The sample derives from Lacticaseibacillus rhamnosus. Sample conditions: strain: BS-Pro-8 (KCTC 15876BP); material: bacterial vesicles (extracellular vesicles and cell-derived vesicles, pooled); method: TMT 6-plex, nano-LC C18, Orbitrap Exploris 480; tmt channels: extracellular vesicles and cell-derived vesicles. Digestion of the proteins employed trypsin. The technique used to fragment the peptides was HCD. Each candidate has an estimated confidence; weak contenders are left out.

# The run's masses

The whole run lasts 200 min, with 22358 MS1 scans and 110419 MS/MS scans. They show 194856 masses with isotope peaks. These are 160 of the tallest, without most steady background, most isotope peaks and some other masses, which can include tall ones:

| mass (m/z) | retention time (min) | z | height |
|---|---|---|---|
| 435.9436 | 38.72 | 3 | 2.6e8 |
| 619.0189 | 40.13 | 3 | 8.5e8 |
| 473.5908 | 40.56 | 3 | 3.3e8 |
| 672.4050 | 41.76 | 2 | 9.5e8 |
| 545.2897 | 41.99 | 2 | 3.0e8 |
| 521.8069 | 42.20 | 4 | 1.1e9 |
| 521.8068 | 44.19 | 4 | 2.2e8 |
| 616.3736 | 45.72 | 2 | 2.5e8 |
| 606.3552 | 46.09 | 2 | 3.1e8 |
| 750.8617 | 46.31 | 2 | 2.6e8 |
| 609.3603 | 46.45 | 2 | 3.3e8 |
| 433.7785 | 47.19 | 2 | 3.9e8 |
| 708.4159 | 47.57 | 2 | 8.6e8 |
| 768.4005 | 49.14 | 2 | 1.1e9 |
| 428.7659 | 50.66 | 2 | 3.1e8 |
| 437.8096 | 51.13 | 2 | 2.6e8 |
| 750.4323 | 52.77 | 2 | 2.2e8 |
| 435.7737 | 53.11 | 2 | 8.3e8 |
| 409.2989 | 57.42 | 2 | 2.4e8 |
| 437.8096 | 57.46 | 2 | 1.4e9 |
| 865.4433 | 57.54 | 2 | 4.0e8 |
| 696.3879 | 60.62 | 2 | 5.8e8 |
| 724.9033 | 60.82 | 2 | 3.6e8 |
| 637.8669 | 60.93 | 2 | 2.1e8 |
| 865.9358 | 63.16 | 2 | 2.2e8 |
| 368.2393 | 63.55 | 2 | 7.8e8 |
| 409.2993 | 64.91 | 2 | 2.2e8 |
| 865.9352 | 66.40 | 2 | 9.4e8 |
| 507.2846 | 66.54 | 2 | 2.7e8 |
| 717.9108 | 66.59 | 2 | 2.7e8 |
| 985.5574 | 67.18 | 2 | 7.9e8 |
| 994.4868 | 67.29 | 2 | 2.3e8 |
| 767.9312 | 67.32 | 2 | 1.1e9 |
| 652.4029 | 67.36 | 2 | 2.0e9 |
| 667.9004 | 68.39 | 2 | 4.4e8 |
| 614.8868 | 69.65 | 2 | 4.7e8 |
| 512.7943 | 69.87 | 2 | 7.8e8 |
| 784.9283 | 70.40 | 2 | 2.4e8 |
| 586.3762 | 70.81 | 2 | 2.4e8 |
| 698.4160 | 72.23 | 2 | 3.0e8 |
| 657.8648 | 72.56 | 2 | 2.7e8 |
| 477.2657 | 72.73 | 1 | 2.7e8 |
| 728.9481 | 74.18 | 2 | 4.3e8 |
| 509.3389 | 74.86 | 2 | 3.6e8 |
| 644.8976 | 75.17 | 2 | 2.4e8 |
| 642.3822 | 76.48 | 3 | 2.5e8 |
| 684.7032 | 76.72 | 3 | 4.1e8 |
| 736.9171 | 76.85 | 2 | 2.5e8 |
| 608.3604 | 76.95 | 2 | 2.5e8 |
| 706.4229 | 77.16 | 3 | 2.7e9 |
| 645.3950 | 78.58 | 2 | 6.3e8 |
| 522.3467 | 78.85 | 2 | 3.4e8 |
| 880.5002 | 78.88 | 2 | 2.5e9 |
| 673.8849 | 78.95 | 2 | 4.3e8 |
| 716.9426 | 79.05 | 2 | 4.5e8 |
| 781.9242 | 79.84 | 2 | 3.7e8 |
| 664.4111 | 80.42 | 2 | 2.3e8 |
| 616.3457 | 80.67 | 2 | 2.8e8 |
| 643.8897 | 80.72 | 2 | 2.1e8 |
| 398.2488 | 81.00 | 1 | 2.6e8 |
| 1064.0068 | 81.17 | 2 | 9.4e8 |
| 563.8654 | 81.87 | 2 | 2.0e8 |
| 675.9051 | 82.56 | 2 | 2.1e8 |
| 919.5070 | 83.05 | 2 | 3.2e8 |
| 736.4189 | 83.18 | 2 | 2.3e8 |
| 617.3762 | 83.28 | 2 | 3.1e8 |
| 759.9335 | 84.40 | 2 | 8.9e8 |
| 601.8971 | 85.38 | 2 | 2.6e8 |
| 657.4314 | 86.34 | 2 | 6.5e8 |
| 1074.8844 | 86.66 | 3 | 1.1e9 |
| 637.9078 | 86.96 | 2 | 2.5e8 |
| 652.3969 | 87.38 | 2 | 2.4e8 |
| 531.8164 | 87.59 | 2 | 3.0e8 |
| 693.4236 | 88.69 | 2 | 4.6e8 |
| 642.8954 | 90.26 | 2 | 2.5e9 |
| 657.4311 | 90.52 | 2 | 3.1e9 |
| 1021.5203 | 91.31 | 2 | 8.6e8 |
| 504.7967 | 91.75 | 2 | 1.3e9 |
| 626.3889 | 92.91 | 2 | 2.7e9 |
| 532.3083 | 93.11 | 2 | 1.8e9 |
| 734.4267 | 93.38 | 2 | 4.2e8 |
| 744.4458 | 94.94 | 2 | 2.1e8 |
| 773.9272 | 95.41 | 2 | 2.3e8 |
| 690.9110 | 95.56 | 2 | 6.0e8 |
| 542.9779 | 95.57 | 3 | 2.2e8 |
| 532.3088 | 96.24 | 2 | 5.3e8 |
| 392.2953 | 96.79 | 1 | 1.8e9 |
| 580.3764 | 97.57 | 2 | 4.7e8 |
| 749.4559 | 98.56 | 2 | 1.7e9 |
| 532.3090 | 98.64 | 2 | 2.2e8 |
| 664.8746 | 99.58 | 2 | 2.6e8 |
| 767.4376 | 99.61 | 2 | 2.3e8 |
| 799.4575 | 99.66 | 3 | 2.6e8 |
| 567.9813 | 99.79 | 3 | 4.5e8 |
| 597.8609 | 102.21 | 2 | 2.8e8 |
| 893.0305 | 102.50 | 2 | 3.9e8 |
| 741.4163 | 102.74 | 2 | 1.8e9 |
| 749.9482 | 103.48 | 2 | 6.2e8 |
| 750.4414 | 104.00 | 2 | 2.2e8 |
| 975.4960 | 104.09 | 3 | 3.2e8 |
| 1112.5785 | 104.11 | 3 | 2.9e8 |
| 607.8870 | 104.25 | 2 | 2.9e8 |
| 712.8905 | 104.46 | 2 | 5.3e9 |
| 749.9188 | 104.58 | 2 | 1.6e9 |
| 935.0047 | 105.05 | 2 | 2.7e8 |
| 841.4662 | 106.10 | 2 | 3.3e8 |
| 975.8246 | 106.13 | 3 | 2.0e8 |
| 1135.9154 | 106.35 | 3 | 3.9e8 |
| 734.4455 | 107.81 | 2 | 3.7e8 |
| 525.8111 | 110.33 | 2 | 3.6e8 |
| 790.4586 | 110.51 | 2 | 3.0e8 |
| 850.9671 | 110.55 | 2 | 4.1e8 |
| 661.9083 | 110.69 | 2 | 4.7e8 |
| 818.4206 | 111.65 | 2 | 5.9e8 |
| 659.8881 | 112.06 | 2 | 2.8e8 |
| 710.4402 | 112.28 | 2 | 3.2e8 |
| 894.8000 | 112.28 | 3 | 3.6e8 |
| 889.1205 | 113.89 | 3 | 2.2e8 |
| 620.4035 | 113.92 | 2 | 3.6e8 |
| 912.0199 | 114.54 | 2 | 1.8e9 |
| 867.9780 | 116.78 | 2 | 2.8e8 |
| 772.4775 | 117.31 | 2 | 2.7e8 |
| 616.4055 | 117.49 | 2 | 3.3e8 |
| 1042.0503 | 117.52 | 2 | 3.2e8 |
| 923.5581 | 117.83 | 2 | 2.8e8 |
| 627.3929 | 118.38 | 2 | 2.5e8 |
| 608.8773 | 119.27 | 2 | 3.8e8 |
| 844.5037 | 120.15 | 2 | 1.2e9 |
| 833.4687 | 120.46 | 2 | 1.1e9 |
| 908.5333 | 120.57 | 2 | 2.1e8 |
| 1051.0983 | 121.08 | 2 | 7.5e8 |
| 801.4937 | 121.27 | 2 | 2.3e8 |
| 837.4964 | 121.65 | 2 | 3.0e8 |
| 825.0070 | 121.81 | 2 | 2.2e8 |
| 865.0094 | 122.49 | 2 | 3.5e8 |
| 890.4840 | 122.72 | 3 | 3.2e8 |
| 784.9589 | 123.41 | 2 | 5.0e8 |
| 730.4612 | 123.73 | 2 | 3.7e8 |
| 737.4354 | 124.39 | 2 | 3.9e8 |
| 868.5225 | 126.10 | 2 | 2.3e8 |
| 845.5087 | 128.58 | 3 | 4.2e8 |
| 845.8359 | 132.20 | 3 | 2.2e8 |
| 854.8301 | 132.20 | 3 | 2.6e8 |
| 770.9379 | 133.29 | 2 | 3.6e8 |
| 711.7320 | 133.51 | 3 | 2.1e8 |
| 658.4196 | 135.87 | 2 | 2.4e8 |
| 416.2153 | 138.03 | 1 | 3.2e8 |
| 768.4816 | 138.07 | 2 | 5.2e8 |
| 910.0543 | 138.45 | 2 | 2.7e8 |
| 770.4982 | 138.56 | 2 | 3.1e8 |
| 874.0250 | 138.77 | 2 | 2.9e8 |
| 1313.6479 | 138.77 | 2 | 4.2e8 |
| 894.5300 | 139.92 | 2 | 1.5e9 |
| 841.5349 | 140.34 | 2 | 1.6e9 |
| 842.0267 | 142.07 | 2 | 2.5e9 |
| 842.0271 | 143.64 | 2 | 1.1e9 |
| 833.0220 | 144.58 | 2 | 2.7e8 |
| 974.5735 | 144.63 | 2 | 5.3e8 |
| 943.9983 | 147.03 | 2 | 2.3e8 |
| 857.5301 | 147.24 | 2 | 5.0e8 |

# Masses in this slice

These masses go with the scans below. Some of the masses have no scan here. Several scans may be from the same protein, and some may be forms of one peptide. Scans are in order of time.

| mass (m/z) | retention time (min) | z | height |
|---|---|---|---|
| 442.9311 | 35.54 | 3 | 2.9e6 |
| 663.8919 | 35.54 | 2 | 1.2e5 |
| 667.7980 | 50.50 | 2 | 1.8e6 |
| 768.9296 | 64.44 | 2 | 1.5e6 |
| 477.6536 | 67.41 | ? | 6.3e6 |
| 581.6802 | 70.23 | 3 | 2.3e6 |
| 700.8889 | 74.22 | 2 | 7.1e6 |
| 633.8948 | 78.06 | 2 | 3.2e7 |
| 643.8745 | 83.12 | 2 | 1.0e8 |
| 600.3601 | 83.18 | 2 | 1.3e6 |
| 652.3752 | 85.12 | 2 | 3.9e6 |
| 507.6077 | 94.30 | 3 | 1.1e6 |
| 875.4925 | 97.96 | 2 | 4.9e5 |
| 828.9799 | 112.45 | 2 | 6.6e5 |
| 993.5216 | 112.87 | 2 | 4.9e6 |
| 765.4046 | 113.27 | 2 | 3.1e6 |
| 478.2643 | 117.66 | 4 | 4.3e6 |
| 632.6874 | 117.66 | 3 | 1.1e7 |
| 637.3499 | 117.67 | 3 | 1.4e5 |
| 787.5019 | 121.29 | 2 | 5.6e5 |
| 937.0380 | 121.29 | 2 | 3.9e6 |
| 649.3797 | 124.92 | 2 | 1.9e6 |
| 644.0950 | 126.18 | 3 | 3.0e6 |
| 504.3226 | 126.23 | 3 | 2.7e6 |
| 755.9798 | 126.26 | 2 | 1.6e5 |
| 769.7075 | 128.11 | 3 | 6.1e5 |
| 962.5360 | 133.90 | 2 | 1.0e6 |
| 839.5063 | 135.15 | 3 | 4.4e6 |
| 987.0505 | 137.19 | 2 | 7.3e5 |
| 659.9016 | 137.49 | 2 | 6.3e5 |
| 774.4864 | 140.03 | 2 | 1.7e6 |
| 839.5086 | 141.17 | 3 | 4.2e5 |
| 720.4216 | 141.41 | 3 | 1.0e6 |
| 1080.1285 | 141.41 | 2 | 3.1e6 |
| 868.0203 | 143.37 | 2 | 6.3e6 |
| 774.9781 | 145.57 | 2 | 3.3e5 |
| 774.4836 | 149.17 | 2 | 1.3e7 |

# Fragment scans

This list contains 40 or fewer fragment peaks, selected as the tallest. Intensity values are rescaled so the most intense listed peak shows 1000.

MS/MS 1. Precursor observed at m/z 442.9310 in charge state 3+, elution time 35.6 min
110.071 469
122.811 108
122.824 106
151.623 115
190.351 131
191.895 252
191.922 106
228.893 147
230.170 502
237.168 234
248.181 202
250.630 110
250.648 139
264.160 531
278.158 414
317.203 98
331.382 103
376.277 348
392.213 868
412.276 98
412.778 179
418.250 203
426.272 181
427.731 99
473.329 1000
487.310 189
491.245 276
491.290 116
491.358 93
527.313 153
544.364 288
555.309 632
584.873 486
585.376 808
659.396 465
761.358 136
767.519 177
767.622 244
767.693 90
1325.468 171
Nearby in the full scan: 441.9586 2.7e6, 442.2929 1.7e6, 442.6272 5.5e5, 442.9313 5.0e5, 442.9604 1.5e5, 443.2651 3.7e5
Peptide: [+229.1629]-STHIDAPK[+229.1629] [near certain]
Annotation: immonium H at 110.071, cleaved tag at 230.170, y2 2+ at 237.168, b3 2+ at 278.158, b1 at 317.203, y1 at 376.277, b5 2+ at 392.213, b2 at 418.250, b6 2+ at 427.731, y2 at 473.329, a3 at 527.313, y3 at 544.364, b3 at 555.309, y4 at 659.396

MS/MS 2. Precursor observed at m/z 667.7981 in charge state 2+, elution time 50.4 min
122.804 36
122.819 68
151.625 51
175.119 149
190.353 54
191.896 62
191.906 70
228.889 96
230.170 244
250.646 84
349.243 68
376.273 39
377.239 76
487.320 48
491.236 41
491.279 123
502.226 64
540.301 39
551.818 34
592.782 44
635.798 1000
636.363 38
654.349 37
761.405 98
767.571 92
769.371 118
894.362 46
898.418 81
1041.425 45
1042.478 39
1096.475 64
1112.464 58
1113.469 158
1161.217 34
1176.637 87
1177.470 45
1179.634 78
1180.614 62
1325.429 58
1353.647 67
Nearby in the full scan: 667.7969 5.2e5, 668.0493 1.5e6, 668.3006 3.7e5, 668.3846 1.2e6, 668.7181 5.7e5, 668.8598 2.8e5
Peptide: [+229.1629]-FYNDEM[+15.9949]DR [very likely]
Annotation: y1 at 175.119, cleaved tag at 230.170, a1 at 349.243, b1 at 377.239, y4-CH4SO at 502.226, b2 at 540.301, precursor-CH4SO 2+ at 635.798, b3 at 654.349, b4 at 769.371, y7-CH4SO at 894.362, b5 at 898.418, b7-CH4SO at 1096.475

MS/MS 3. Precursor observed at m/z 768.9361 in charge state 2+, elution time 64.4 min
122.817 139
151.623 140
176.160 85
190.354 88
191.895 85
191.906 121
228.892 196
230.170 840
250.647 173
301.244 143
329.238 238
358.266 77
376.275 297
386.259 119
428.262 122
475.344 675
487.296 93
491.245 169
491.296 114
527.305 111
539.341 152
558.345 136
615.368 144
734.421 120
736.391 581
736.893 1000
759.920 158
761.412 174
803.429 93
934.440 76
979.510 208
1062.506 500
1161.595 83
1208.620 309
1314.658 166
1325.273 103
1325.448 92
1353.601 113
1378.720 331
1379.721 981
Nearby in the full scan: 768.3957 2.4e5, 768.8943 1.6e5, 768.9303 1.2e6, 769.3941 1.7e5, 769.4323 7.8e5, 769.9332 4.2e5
Peptide: [+229.1629]-VGTAGGMGSDVK[+229.1629] [very likely]
Annotation: cleaved tag at 230.170, a1 at 301.244, b1 at 329.238, a2 at 358.266, y1 at 376.275, b2 at 386.259, y2 at 475.344, b4 at 558.345, b5 at 615.368, y5 at 734.421, precursor-H2O 2+ at 759.920, b7 at 803.429, y8 at 979.510, b10 at 1062.506, y11 at 1208.620

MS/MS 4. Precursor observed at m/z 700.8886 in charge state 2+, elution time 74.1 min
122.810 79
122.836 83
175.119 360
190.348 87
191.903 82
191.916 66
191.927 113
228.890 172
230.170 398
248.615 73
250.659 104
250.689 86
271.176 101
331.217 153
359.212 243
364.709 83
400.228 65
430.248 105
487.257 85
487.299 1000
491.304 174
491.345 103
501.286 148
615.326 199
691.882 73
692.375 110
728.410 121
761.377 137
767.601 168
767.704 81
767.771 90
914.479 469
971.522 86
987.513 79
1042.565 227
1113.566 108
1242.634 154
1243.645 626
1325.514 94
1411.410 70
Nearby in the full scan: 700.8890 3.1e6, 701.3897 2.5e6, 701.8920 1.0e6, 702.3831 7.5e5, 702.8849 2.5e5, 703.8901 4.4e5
Peptide: [+229.1629]-EAANLADAGALR [near certain]
Annotation: y1 at 175.119, cleaved tag at 230.170, y2-NH3 at 271.176, a1 at 331.217, b1 at 359.212, b2 at 430.248, y5 at 487.299, b3 at 501.286, b4 at 615.326, precursor-H2O 2+ at 691.882, precursor-NH3 2+ at 692.375, b5 at 728.410, b7 at 914.479, y10 at 971.522, y11 at 1042.565, b10 at 1113.566

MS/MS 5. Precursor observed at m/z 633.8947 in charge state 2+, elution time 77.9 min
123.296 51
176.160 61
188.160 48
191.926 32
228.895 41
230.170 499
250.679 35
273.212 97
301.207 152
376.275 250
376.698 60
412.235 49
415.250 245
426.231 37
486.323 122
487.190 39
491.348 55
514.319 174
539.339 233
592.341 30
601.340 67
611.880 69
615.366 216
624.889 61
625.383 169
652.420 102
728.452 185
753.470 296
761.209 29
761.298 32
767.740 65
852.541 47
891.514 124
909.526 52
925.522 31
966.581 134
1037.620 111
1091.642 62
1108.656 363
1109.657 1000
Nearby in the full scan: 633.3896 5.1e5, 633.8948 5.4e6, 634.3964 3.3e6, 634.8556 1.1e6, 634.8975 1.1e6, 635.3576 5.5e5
Peptide: [+229.1629]-ANVTLYK[+229.1629] [near certain]
Annotation: cleaved tag at 230.170, a1 at 273.212, b1 at 301.207, y1 at 376.275, b2 at 415.250, a3 at 486.323, b3 at 514.319, y2 at 539.339, b4 at 615.366, precursor-H2O 2+ at 624.889, precursor-NH3 2+ at 625.383, y3 at 652.420, b5 at 728.452, y4 at 753.470, y5 at 852.541, b6 at 891.514, y6 at 966.581

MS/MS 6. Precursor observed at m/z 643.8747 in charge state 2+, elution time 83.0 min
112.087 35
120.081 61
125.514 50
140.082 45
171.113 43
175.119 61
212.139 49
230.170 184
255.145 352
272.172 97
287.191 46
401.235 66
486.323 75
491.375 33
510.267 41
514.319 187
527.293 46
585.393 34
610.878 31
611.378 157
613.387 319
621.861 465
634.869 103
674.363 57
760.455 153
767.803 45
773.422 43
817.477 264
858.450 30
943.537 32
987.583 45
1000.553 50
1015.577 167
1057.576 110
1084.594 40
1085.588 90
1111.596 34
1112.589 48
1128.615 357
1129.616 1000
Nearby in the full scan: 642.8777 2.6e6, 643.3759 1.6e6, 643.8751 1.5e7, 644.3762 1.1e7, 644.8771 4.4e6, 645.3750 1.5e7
Peptide: [+229.1629]-GGGIVFGPTPR [near certain]
Annotation: immonium R-NH3 at 112.087, immonium F at 120.081, int GI at 171.113, y1 at 175.119, cleaved tag at 230.170, y2-NH3 at 255.145, y2 at 272.172, b1 at 287.191, b3 at 401.235, a4 at 486.323, y5-NH3 at 510.267, b4 at 514.319, y5 at 527.293, a5 at 585.393, b5 at 613.387, precursor-H2O 2+ at 634.869, y6 at 674.363, b6 at 760.455, b7 at 817.477, y9 at 943.537, a9 at 987.583, y10 at 1000.553, b9 at 1015.577

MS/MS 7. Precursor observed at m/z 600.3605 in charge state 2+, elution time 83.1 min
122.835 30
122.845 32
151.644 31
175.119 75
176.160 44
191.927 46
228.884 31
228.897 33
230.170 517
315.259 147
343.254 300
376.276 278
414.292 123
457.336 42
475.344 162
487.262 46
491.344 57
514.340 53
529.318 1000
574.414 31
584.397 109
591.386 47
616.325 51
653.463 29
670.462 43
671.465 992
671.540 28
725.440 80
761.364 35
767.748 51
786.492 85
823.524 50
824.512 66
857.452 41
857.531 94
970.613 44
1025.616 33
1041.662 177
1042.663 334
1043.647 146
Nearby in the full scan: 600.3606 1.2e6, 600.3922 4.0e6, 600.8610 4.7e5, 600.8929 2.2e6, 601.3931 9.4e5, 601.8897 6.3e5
Peptide: [+229.1629]-ILQPAAMAR [very likely]
Annotation: y1 at 175.119, cleaved tag at 230.170, a1 at 315.259, b1 at 343.254, b3 at 584.397, y6 at 616.325, b6 at 823.524

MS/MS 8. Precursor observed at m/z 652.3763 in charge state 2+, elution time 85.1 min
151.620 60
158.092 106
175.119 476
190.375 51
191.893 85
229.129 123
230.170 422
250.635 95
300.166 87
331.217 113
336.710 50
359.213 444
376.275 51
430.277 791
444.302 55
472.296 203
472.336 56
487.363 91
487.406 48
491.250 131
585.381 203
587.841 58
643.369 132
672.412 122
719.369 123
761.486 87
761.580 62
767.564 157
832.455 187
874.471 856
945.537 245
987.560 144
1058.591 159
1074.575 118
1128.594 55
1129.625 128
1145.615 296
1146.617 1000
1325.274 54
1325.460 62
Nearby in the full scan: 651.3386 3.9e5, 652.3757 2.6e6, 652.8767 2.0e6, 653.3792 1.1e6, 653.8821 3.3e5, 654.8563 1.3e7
Peptide: [+229.1629]-EILSSDLAAR [near certain]
Annotation: y1-NH3 at 158.092, y1 at 175.119, y2-NH3 at 229.129, cleaved tag at 230.170, y3-NH3 at 300.166, a1 at 331.217, b1 at 359.213, y4 at 430.277, a2 at 444.302, b2 at 472.296, b3 at 585.381, precursor-H2O 2+ at 643.369, b4 at 672.412, y7 at 719.369, y8 at 832.455, b6 at 874.471, y9 at 945.537, b7 at 987.560, b8 at 1058.591, b9 at 1129.625

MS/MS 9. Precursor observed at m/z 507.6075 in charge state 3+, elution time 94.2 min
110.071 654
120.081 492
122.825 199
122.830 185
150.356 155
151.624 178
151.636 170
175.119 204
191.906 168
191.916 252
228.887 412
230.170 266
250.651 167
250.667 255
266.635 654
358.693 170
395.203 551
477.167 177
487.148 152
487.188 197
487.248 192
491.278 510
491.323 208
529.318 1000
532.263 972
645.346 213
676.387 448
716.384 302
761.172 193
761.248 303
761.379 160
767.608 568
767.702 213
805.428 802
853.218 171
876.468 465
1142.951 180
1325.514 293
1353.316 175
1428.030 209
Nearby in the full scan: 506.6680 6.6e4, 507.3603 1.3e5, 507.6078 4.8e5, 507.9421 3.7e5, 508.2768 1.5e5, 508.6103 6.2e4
Peptide: [+229.1629]-LADFEAIHGYR [near certain]
Annotation: immonium H at 110.071, immonium F at 120.081, y1 at 175.119, cleaved tag at 230.170, y4 2+ at 266.635, y6 2+ at 358.693, y3 at 395.203, b3 at 529.318, y4 at 532.263, y5 at 645.346, b4 at 676.387, y6 at 716.384, b5 at 805.428, b6 at 876.468

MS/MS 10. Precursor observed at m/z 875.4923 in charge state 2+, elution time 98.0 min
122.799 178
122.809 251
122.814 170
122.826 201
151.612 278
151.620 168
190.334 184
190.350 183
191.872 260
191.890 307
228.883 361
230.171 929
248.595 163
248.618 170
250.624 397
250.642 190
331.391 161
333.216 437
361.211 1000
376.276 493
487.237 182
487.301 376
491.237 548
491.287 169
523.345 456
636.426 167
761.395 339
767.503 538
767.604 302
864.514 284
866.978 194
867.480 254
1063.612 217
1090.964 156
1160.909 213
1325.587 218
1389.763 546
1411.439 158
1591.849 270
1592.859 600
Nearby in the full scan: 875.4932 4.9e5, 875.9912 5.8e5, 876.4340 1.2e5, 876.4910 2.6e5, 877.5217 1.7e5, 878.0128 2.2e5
Peptide: [+229.1629]-MPTQQANNIFK[+229.1629] [very likely]
Annotation: cleaved tag at 230.171, a1 at 333.216, b1 at 361.211, y1 at 376.276, y2 at 523.345, y3 at 636.426, y5 at 864.514, precursor-NH3 2+ at 866.978, precursor-NH3 2+ isotope at 867.480, y7 at 1063.612, y10 at 1389.763

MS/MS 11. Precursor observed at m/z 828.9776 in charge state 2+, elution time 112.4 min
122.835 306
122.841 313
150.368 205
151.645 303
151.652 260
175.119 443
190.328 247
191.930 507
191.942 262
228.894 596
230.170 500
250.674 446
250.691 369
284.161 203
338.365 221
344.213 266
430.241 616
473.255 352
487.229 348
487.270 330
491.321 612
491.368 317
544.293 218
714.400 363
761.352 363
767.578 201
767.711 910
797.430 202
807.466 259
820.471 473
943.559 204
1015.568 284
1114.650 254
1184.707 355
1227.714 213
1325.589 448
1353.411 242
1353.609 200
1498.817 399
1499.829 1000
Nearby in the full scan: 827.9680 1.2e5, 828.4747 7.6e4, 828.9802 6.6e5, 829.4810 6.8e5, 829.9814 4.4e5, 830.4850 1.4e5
Peptide: [+229.1629]-NEAGLTISVIPGTR [near certain]
Annotation: y1 at 175.119, cleaved tag at 230.170, b1 at 344.213, y4 at 430.241, b2 at 473.255, b3 at 544.293, b5 at 714.400, b6-H2O at 797.430, precursor-NH3 2+ at 820.471, y9 at 943.559, b8 at 1015.568, y12 at 1184.707, b10 at 1227.714

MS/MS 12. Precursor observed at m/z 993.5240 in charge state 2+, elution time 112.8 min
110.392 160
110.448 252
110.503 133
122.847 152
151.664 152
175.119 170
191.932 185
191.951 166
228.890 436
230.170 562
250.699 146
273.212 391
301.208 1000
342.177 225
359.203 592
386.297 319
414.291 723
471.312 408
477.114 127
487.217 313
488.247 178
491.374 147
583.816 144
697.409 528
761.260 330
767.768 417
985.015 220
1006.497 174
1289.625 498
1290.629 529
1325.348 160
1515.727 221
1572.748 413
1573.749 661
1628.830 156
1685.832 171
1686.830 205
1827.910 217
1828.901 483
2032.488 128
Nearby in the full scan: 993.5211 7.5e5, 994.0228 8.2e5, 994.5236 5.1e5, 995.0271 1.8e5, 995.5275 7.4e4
Peptide: [+229.1629]-AIGPEPWNAAYVEPSR [near certain]
Annotation: y1 at 175.119, cleaved tag at 230.170, a1 at 273.212, b1 at 301.208, y3-NH3 at 342.177, y3 at 359.203, a2 at 386.297, b2 at 414.291, b3 at 471.312, y4 at 488.247, b5 at 697.409, precursor-NH3 2+ at 985.015, y9 at 1006.497, y11 at 1289.625, y11 isotope at 1290.629, y13 at 1515.727, y14 at 1572.748, y14 isotope at 1573.749, y15 at 1685.832, y15 isotope at 1686.830

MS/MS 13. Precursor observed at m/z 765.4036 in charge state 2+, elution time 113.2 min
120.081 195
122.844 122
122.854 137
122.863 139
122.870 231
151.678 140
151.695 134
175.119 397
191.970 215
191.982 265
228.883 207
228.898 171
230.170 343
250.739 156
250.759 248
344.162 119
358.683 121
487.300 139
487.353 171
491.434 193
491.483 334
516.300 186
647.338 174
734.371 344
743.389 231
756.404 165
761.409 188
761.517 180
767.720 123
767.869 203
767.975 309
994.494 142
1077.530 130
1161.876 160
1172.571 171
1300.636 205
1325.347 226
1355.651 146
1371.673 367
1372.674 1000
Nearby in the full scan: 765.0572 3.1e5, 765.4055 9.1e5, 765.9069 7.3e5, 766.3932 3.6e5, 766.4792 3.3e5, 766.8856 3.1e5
Peptide: [+229.1629]-GAGTMSPYTFLR [near certain]
Annotation: immonium F at 120.081, y1 at 175.119, cleaved tag at 230.170, b4 at 516.300, b5 at 647.338, b6 at 734.371, precursor-H2O 2+ at 756.404, b8 at 994.494, b9-H2O at 1077.530, y10 at 1172.571

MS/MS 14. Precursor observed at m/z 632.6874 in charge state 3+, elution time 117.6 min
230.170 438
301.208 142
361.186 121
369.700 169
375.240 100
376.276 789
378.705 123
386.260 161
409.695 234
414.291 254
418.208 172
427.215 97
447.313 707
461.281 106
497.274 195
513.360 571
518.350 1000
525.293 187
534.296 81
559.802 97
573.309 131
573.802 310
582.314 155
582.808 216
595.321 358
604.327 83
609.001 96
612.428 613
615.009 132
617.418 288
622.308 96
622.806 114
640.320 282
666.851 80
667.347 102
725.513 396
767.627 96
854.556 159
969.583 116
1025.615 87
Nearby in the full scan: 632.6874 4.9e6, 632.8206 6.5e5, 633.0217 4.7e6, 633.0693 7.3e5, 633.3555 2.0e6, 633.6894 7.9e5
Peptide: [+229.1629]-ALVVLEDGNDVAAK[+229.1629] with an aluminium ion in place of three protons (+23.958 Da); the site is not settled [very likely]
Annotation: cleaved tag at 230.170, b1 at 301.208, y5-H2O 2+ at 369.700, y1 at 376.276, y5 2+ at 378.705, b2 at 414.291, y6-NH3 2+ at 427.215, y2 at 447.313, b3 at 513.360, y3 at 518.350, b4 at 612.428, y4 at 617.418, b5 at 725.513, b6 at 854.556, b7 at 969.583

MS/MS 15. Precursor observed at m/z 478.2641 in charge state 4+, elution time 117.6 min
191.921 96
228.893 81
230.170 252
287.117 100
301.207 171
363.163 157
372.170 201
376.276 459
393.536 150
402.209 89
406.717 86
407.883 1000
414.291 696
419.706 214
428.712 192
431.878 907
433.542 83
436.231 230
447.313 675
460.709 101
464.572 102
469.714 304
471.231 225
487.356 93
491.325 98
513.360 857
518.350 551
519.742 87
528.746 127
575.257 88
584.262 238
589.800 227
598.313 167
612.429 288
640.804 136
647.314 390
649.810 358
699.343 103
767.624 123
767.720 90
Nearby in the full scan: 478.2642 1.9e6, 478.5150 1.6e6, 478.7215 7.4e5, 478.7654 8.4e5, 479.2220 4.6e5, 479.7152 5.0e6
Compared with scan 14, this peptide measures about 13.99 Da heavier. Shared peaks include scan 14's b1, b2, b3, b4, y1, y2 and y3.
Peptide: [+229.1629]-ALVVLEDGNDVAAK[+229.1629] and a calcium ion in place of two protons (+37.947 Da), position not fixed by the fragments [very likely]
Annotation: cleaved tag at 230.170, b1 at 301.207, y1 at 376.276, b2 at 414.291, y2 at 447.313, b3 at 513.360, y3 at 518.350, y8-H2O 2+ at 519.742, y8 2+ at 528.746, y9-H2O 2+ at 584.262, b4 at 612.429, y10-H2O 2+ at 640.804, y10 2+ at 649.810, y11 2+ at 699.343

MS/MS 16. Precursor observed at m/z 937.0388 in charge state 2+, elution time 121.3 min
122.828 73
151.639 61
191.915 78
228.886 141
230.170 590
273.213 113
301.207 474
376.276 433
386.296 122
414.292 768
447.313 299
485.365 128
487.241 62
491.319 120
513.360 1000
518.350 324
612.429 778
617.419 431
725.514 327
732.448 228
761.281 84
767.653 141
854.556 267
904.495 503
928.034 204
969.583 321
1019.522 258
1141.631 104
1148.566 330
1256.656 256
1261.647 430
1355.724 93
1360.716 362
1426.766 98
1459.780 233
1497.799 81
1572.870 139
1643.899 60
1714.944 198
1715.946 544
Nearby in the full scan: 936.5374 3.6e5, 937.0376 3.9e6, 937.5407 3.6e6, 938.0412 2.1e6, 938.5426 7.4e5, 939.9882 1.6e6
Relative to scan 14, this peptide measures about 22.98 Da lighter. Shared peaks include scan 14's b4, b5, b6, b7, y1, y2, y3 and y4.
Peptide: [+229.1629]-ALVVLEDGN[+0.9840]DVAAK[+229.1629] [near certain]
Annotation: cleaved tag at 230.170, a1 at 273.213, b1 at 301.207, y1 at 376.276, a2 at 386.296, b2 at 414.292, y2 at 447.313, a3 at 485.365, b3 at 513.360, y3 at 518.350, b4 at 612.429, y4 at 617.419, b5 at 725.514, y5 at 732.448, b6 at 854.556, y7 at 904.495, precursor-H2O 2+ at 928.034, b7 at 969.583, y8 at 1019.522, b9 at 1141.631, y9 at 1148.566, b10 at 1256.656, y10 at 1261.647, b11 at 1355.724, y11 at 1360.716, b12 at 1426.766, y12 at 1459.780, b13 at 1497.799, y13 at 1572.870

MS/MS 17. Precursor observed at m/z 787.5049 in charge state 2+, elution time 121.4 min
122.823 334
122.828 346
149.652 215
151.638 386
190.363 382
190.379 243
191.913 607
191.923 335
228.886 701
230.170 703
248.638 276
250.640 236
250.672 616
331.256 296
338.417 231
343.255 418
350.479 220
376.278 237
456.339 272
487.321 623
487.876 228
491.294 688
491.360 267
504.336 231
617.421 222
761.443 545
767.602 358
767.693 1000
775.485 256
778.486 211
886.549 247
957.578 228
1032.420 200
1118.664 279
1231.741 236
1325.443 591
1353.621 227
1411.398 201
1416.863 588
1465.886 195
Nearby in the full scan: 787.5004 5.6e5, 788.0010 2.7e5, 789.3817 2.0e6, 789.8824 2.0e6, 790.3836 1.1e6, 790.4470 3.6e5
Peptide: [+229.1629]-LILTQ[+0.9840]SALQK[+229.1629] [very likely]
Annotation: cleaved tag at 230.170, b1 at 343.255, y1 at 376.278, b2 at 456.339, y2 at 504.336, y3 at 617.421, y5 at 775.485, b6 at 886.549, b7 at 957.578, y8 at 1118.664, y9 at 1231.741

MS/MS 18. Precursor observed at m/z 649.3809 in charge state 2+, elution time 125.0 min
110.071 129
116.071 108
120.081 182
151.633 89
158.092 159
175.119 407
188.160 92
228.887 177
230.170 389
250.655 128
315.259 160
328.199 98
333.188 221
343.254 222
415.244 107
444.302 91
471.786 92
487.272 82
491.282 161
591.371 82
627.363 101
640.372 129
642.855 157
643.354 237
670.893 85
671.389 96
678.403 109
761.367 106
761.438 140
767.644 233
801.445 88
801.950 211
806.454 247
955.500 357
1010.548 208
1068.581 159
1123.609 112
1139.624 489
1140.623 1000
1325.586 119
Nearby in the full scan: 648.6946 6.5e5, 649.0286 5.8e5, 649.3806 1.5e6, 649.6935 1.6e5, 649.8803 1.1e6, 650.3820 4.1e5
Peptide: [+229.1629]-LTFSQFGLR [near certain]
Annotation: immonium F at 120.081, y1-NH3 at 158.092, y1 at 175.119, cleaved tag at 230.170, a1 at 315.259, y3-NH3 at 328.199, b1 at 343.254, b2 at 444.302, b3 at 591.371, precursor-H2O 2+ at 640.372, b4 at 678.403, b5 at 806.454, y8 at 955.500, b7 at 1010.548

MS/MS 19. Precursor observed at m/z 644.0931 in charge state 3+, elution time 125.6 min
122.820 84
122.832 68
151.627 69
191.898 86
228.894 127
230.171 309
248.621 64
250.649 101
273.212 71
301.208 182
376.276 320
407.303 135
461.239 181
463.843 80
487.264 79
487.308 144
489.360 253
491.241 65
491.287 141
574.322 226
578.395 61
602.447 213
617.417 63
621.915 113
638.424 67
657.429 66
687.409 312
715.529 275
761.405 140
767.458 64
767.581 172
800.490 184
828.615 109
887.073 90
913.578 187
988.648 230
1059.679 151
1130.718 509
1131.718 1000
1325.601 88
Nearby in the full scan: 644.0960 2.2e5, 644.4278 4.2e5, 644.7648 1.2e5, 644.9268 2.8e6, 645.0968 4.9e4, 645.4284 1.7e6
Peptide: [+229.1629]-K[+229.1629]LILTQSALQK[+229.1629] [near certain]
Annotation: cleaved tag at 230.171, y1 at 376.276, b3 2+ at 407.303, b4 2+ at 463.843, y2-NH3 at 487.308, b6 2+ at 578.395, y3 at 617.417, b7 2+ at 621.915, precursor-NH3 3+ at 638.424, b8 2+ at 657.429

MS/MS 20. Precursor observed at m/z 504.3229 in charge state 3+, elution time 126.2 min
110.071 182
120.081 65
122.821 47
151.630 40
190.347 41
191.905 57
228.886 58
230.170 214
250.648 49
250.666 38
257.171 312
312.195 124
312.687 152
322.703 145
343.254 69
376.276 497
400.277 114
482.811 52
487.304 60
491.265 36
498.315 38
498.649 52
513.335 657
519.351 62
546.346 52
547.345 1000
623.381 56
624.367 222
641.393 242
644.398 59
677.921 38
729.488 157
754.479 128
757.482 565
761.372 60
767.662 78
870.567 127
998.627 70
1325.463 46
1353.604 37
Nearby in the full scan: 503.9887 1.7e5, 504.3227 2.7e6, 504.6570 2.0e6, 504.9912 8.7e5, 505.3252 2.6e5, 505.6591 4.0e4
Peptide: [+229.1629]-LGFPLLQHK[+229.1629] [near certain]
Annotation: immonium H at 110.071, immonium F at 120.081, cleaved tag at 230.170, y2 2+ at 257.171, y3-NH3 2+ at 312.687, b1 at 343.254, y1 at 376.276, b2 at 400.277, y6 2+ at 482.811, precursor-H2O 3+ at 498.315, precursor-NH3 3+ at 498.649, y2 at 513.335, a3 at 519.351, b3 at 547.345, y3-H2O at 623.381, y3-NH3 at 624.367, y3 at 641.393, b4 at 644.398, a5 at 729.488, y4 at 754.479, b5 at 757.482, b6 at 870.567, b7 at 998.627

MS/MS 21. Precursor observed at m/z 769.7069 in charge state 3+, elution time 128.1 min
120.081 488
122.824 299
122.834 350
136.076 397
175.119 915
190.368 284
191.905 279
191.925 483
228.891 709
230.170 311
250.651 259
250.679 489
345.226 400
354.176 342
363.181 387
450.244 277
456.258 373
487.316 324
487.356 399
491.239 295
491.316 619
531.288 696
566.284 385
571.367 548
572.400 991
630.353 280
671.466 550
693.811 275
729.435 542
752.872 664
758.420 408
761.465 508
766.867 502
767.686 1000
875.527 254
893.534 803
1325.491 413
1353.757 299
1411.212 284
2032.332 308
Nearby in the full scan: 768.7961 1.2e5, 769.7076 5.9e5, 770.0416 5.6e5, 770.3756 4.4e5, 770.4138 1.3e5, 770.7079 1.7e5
Peptide: unknown

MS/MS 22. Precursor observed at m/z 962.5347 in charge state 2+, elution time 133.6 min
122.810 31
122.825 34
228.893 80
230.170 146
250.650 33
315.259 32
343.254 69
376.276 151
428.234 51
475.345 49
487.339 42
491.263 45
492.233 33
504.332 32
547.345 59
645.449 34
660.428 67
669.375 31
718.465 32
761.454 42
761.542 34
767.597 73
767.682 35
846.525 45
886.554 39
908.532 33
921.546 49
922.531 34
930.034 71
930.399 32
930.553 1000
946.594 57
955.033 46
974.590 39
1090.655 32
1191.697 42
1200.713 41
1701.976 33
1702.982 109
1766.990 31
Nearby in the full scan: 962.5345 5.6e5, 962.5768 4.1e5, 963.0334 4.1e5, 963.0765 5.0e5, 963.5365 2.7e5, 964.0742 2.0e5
Peptide: [+229.1629]-M[+15.9949]DIQTMIQTLQK[+229.1629] [very likely]
Annotation: cleaved tag at 230.170, y1 at 376.276, b2-CH4SO at 428.234, b2 at 492.233, y2 at 504.332, b4-CH4SO at 669.375, y4 at 718.465, y5 at 846.525, y7 at 1090.655, y8 at 1191.697
Likely interfering peptide: [+229.1629]-LGFIGTGVM[+15.9949]GTGIVK[+229.1629], charge 2, m/z 962.58; its peaks: y2 at 475.345, b3 at 547.345, y4 at 645.449, b4 at 660.428, b8 at 974.590

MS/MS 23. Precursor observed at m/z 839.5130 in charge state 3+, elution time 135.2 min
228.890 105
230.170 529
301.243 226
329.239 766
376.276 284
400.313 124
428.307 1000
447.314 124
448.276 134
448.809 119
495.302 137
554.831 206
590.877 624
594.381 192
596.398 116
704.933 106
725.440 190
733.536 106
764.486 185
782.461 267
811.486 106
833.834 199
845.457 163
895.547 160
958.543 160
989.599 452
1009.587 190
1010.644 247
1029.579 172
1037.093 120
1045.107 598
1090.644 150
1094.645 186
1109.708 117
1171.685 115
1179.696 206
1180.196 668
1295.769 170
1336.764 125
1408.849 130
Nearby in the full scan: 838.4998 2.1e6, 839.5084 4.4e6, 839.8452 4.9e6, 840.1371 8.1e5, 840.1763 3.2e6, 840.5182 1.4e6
Peptide: [+229.1629]-VVPAEGINVLDAVNYK[+229.1629]K[+229.1629] [near certain]
Annotation: cleaved tag at 230.170, a1 at 301.243, b1 at 329.239, y1 at 376.276, a2 at 400.313, b2 at 428.307, y6 2+ at 590.877, b4 at 596.398, y8 2+ at 704.933, b5 at 725.440, y2 at 733.536, b6 at 782.461, y10 2+ at 811.486, precursor-NH3 3+ at 833.834, b7 at 895.547, b8 at 1009.587, y4 at 1010.644, y15 2+ at 1045.107, b9-H2O at 1090.644, y16 2+ at 1094.645, y5 at 1109.708, y7 at 1295.769, b11 at 1336.764, y8 at 1408.849
Likely interfering peptide: [+229.1629]-VLNDSSIAANNVTPQGLFAK[+229.1629], charge 3, m/z 839.81; its peaks: y2 at 447.314, y3 at 594.381, y5 at 764.486, b6 at 845.457, b7 at 958.543, y7 at 989.599, b8 at 1029.579

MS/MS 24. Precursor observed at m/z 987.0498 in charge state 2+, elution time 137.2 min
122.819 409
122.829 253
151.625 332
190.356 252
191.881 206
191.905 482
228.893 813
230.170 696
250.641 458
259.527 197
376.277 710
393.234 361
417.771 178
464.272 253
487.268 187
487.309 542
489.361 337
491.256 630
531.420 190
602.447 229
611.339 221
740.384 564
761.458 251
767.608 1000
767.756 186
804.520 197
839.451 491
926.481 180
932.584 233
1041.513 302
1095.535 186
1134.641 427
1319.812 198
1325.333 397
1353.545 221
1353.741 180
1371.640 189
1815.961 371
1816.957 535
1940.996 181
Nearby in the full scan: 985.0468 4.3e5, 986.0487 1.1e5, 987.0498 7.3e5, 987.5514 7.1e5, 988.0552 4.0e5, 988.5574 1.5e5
Peptide: [+229.1629]-YAFEVSDQAMLLK[+229.1629] [near certain]
Annotation: cleaved tag at 230.170, y1 at 376.277, b1 at 393.234, b2 at 464.272, y2 at 489.361, y3 at 602.447, b3 at 611.339, b4 at 740.384, y5 at 804.520, b5 at 839.451, b6 at 926.481, y6 at 932.584, b7 at 1041.513, y8 at 1134.641, b10 at 1371.640

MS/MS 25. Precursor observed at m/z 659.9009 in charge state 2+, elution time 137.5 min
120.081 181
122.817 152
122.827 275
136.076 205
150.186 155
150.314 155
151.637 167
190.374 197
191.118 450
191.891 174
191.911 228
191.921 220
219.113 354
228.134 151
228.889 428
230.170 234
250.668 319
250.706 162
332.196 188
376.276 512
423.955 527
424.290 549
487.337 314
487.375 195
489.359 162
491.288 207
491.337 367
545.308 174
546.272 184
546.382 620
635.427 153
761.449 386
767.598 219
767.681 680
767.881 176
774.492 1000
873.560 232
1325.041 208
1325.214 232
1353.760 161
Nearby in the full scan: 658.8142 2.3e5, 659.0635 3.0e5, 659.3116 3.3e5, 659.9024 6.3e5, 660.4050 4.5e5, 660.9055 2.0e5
Peptide: AFLNVLDGLK[+229.1629] [near certain]
Annotation: immonium F at 120.081, a2 at 191.118, b2 at 219.113, cleaved tag at 230.170, b3 at 332.196, y1 at 376.276, y2 at 489.359, b5 at 545.308, y3 at 546.382, y5 at 774.492, y6 at 873.560

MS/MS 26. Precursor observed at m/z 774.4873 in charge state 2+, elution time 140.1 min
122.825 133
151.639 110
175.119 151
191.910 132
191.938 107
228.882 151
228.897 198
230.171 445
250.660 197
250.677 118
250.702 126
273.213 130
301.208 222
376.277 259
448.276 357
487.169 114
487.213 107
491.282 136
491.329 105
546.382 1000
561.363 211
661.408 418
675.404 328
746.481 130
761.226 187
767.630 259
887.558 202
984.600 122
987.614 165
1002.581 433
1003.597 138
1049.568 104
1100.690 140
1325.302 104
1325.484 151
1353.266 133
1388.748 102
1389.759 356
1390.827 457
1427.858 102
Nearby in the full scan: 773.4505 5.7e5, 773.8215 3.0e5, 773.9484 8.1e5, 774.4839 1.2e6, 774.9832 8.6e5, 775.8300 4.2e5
Against scan 25, this peptide measures about 229.17 Da heavier. Recurring here: that scan's y1 and y3. Moved by the same mass: that scan's b2 to 448.276, b3 to 561.363.
Peptide: [+229.1629]-AFLNVLDGLK[+229.1629] [near certain]
Annotation: cleaved tag at 230.171, a1 at 273.213, b1 at 301.208, y1 at 376.277, b2 at 448.276, y3 at 546.382, b3 at 561.363, y4 at 661.408, b4 at 675.404, b6 at 887.558, y7 at 987.614, b7 at 1002.581, y8 at 1100.690

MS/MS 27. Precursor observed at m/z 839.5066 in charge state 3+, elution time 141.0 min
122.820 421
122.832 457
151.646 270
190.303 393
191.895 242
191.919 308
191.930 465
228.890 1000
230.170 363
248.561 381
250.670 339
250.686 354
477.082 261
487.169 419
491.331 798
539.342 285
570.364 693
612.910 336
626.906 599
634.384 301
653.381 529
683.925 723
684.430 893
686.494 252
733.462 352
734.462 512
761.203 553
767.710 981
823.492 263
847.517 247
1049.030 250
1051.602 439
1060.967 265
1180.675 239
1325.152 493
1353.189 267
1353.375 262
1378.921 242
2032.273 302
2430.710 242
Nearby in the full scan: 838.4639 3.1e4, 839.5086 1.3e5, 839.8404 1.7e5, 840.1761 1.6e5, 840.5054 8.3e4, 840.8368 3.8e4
Peptide: [+229.1629]-K[+229.1629]VVPAEGINVLDAVNYK[+229.1629] [near certain]
Annotation: cleaved tag at 230.170, y2 at 539.342, b7 2+ at 570.364, b8 2+ at 626.906, y3 at 653.381, b9 2+ at 683.925, b9 2+ isotope at 684.430, b2 at 686.494, b10 2+ at 733.462, y5 at 823.492, b12 2+ at 847.517, y7 at 1051.602

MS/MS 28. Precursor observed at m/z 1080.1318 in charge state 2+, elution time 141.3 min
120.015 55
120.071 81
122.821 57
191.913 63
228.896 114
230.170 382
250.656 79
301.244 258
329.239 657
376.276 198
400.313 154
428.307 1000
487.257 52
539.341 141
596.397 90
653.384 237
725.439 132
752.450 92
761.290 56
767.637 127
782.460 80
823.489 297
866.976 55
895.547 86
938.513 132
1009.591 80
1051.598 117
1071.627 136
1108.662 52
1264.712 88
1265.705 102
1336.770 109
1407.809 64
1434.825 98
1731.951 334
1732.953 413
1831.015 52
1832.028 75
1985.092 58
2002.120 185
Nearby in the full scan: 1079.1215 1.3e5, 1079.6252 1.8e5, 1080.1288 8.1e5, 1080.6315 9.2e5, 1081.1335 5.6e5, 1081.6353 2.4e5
Relative to scan 27, the neutral mass is about 357.25 Da lighter. The peaks in common include scan 27's y2, y3, y5 and y7. Shifted by that mass: that scan's b2 to 329.239 (b1 here).
Peptide: [+229.1629]-VVPAEGINVLDAVNYK[+229.1629] [near certain]
Annotation: cleaved tag at 230.170, a1 at 301.244, b1 at 329.239, y1 at 376.276, a2 at 400.313, b2 at 428.307, y2 at 539.341, b4 at 596.397, y3 at 653.384, b5 at 725.439, y4 at 752.450, b6 at 782.460, y5 at 823.489, b7 at 895.547, y6 at 938.513, b8 at 1009.591, y7 at 1051.598, b9 at 1108.662, y9 at 1264.712, y9 isotope at 1265.705, b11 at 1336.770, b12 at 1407.809, y11 at 1434.825, y14 at 1731.951, y14 isotope at 1732.953, y15 at 1831.015, y15 isotope at 1832.028

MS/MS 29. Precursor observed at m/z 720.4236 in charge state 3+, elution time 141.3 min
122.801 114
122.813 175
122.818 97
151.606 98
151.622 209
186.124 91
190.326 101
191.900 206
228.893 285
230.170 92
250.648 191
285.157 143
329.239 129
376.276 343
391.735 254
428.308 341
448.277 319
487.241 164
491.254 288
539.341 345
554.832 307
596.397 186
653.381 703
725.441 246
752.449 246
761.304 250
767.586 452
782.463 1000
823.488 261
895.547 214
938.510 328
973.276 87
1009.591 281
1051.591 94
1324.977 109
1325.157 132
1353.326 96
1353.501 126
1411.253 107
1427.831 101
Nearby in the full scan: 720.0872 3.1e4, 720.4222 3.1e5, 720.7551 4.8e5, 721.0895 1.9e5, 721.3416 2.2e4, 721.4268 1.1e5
Same neutral mass as scan 28, in a different charge state and at about the same time. Shared peaks include scan 28's b8, y1, y2, y3, y4, y5, y6 and y7.
Peptide: [+229.1629]-VVPAEGINVLDAVNYK[+229.1629] [near certain]
Annotation: cleaved tag at 230.170, int GIN at 285.157, b1 at 329.239, y1 at 376.276, b2 at 428.308, y2 at 539.341, b4 at 596.397, y3 at 653.381, b5 at 725.441, y4 at 752.449, b6 at 782.463, y5 at 823.488, b7 at 895.547, y6 at 938.510, b8 at 1009.591, y7 at 1051.591

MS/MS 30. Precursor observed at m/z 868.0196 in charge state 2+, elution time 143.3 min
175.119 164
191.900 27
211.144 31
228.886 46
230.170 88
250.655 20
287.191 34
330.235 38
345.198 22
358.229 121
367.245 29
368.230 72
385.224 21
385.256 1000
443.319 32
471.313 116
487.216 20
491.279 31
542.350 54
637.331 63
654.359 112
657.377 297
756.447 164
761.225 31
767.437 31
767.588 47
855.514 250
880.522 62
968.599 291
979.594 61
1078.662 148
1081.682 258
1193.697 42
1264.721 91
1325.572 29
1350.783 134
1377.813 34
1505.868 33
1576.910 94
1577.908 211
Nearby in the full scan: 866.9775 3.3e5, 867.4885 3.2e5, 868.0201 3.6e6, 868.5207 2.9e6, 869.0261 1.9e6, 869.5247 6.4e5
Peptide: [+229.1629]-GAIADVVLLPGDPLR [near certain]
Annotation: y1 at 175.119, int LP at 211.144, cleaved tag at 230.170, b1 at 287.191, a2 at 330.235, b2 at 358.229, y3-H2O at 367.245, y3-NH3 at 368.230, y3 at 385.256, a3 at 443.319, b3 at 471.313, b4 at 542.350, y6-NH3 at 637.331, y6 at 654.359, b5 at 657.377, b6 at 756.447, y7 at 767.437, b7 at 855.514, y8 at 880.522, b8 at 968.599, y9 at 979.594, y10 at 1078.662, b9 at 1081.682, y11 at 1193.697, y12 at 1264.721, b12 at 1350.783, y13 at 1377.813

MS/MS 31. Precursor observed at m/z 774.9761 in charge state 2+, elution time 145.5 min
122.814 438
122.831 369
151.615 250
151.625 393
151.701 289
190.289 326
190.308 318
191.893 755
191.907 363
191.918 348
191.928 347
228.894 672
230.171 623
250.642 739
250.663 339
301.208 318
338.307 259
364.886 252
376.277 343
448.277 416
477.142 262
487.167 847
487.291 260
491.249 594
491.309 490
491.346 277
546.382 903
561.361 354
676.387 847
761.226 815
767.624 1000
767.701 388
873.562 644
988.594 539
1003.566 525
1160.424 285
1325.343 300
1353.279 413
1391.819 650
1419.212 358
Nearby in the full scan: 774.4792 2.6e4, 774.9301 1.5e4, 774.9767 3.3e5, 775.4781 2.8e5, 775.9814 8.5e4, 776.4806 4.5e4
Relative to scan 26, the neutral mass is about 0.98 Da heavier. Shared peaks include scan 26's b1, b2, b3, y1 and y3. Shifted by that mass: scan 26's b4 to 676.387, b7 to 1003.566, y7 to 988.594.
Peptide: [+229.1629]-AFLN[+0.9840]VLDGLK[+229.1629] [near certain]
Annotation: cleaved tag at 230.171, b1 at 301.208, y1 at 376.277, b2 at 448.277, y3 at 546.382, b3 at 561.361, b4 at 676.387, y6 at 873.562, y7 at 988.594, b7 at 1003.566

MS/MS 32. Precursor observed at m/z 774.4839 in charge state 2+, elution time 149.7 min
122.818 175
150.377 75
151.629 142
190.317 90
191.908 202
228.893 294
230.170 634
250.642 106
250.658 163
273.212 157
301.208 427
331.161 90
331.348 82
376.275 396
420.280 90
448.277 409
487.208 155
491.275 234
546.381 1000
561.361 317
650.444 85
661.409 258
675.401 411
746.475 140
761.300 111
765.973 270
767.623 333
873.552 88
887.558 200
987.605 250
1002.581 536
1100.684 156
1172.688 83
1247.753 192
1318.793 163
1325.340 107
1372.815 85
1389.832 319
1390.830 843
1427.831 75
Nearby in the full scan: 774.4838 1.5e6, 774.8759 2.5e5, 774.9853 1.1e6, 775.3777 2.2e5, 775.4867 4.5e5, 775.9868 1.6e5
The same precursor as scan 26, but 10 min later. Recurring here: scan 26's b4, b6, b7, y1, y3, y4, y7 and y8.
Peptide: [+229.1629]-AFLNVLDGLK[+229.1629] [near certain]
Annotation: cleaved tag at 230.170, a1 at 273.212, b1 at 301.208, y1 at 376.275, a2 at 420.280, b2 at 448.277, y3 at 546.381, b3 at 561.361, y4 at 661.409, b4 at 675.401, precursor-NH3 2+ at 765.973, y6 at 873.552, b6 at 887.558, y7 at 987.605, b7 at 1002.581, y8 at 1100.684, b9 at 1172.688, y9 at 1247.753

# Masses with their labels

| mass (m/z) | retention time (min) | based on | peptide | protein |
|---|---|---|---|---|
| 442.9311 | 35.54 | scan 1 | [+229.1629]-STHIDAPK[+229.1629] | deoD |
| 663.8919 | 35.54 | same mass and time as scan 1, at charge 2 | [+229.1629]-STHIDAPK[+229.1629] | deoD |
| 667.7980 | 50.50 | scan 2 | [+229.1629]-FYNDEM[+15.9949]DR | deoD |
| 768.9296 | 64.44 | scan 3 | [+229.1629]-VGTAGGMGSDVK[+229.1629] | deoD |
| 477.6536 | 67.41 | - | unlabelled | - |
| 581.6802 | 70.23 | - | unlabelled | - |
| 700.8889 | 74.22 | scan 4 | [+229.1629]-EAANLADAGALR | deoD |
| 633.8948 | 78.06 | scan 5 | [+229.1629]-ANVTLYK[+229.1629] | rplD |
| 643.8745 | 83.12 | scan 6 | [+229.1629]-GGGIVFGPTPR | rplD |
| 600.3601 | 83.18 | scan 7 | [+229.1629]-ILQPAAMAR | ppx |
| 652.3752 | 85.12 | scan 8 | [+229.1629]-EILSSDLAAR | ppx |
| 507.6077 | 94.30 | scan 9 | [+229.1629]-LADFEAIHGYR | ppx |
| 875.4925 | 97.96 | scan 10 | [+229.1629]-MPTQQANNIFK[+229.1629] | ppx |
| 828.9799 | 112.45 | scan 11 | [+229.1629]-NEAGLTISVIPGTR | ppx |
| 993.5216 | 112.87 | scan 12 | [+229.1629]-AIGPEPWNAAYVEPSR | glyQ |
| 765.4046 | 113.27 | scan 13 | [+229.1629]-GAGTMSPYTFLR | glyQ |
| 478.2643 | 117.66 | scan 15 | [+229.1629]-ALVVLEDGNDVAAK[+229.1629], carrying a calcium ion in place of two protons (+37.947 Da) at an undetermined site | rplD |
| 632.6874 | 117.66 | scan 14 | [+229.1629]-ALVVLEDGNDVAAK[+229.1629], carrying an aluminium ion in place of three protons (+23.958 Da) at an undetermined site | rplD |
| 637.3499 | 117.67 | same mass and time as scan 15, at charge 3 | [+229.1629]-ALVVLEDGNDVAAK[+229.1629] and a calcium ion in place of two protons (+37.947 Da), position not fixed by the fragments | rplD |
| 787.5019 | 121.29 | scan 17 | [+229.1629]-LILTQ[+0.9840]SALQK[+229.1629] | rplD |
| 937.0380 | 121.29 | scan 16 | [+229.1629]-ALVVLEDGN[+0.9840]DVAAK[+229.1629] | rplD |
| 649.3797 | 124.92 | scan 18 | [+229.1629]-LTFSQFGLR | ppx |
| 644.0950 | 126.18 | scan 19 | [+229.1629]-K[+229.1629]LILTQSALQK[+229.1629] | rplD |
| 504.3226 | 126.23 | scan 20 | [+229.1629]-LGFPLLQHK[+229.1629] | glyQ |
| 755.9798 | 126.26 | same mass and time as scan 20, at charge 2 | [+229.1629]-LGFPLLQHK[+229.1629] | glyQ |
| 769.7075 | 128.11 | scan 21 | unlabelled | - |
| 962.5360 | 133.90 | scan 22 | [+229.1629]-M[+15.9949]DIQTMIQTLQK[+229.1629] | glyQ |
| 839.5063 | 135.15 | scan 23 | [+229.1629]-VVPAEGINVLDAVNYK[+229.1629]K[+229.1629] | rplD |
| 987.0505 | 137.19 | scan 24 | [+229.1629]-YAFEVSDQAMLLK[+229.1629] | glyQ |
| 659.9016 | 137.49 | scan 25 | AFLNVLDGLK[+229.1629] | rplD |
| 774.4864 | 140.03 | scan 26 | [+229.1629]-AFLNVLDGLK[+229.1629] | rplD |
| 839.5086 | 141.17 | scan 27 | [+229.1629]-K[+229.1629]VVPAEGINVLDAVNYK[+229.1629] | rplD |
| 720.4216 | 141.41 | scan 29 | [+229.1629]-VVPAEGINVLDAVNYK[+229.1629] | rplD |
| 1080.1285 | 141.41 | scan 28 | [+229.1629]-VVPAEGINVLDAVNYK[+229.1629] | rplD |
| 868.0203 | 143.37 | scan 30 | [+229.1629]-GAIADVVLLPGDPLR | deoD |
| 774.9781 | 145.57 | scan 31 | [+229.1629]-AFLN[+0.9840]VLDGLK[+229.1629] | rplD |
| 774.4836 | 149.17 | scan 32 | [+229.1629]-AFLNVLDGLK[+229.1629] | rplD |

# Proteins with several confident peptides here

- Scans 1, 2, 3, 4 and 30: 5 peptides of Purine nucleoside phosphorylase DeoD-type (deoD, A0A7Y7QHP9). These scans cover residues 2-24, 88-99, 137-148 and 160-167 of its 238 residues.
- Scans 5, 6, 14, 15, 16, 17, 19, 23, 25, 26, 27, 28, 29, 31 and 32: 9 peptides of Large ribosomal subunit protein uL4 (rplD, A0A2A5L2Z6). These scans cover residues 2-8, 85-95, 138-147, 152-165 and 174-201 of its 207 residues.
- Scans 7, 8, 9, 10, 11 and 18: 6 peptides of exopolyphosphatase (ppx, A0A171J5Z1). These scans cover residues 48-56, 99-112, 223-254 and 287-295 of its 313 residues.
- Scans 12, 13, 20, 22 and 24: 5 peptides of Glycine--tRNA ligase alpha subunit (glyQ, A0AAP8LWS5). These scans cover residues 5-16, 34-61, 203-215 and 286-294 of its 298 residues.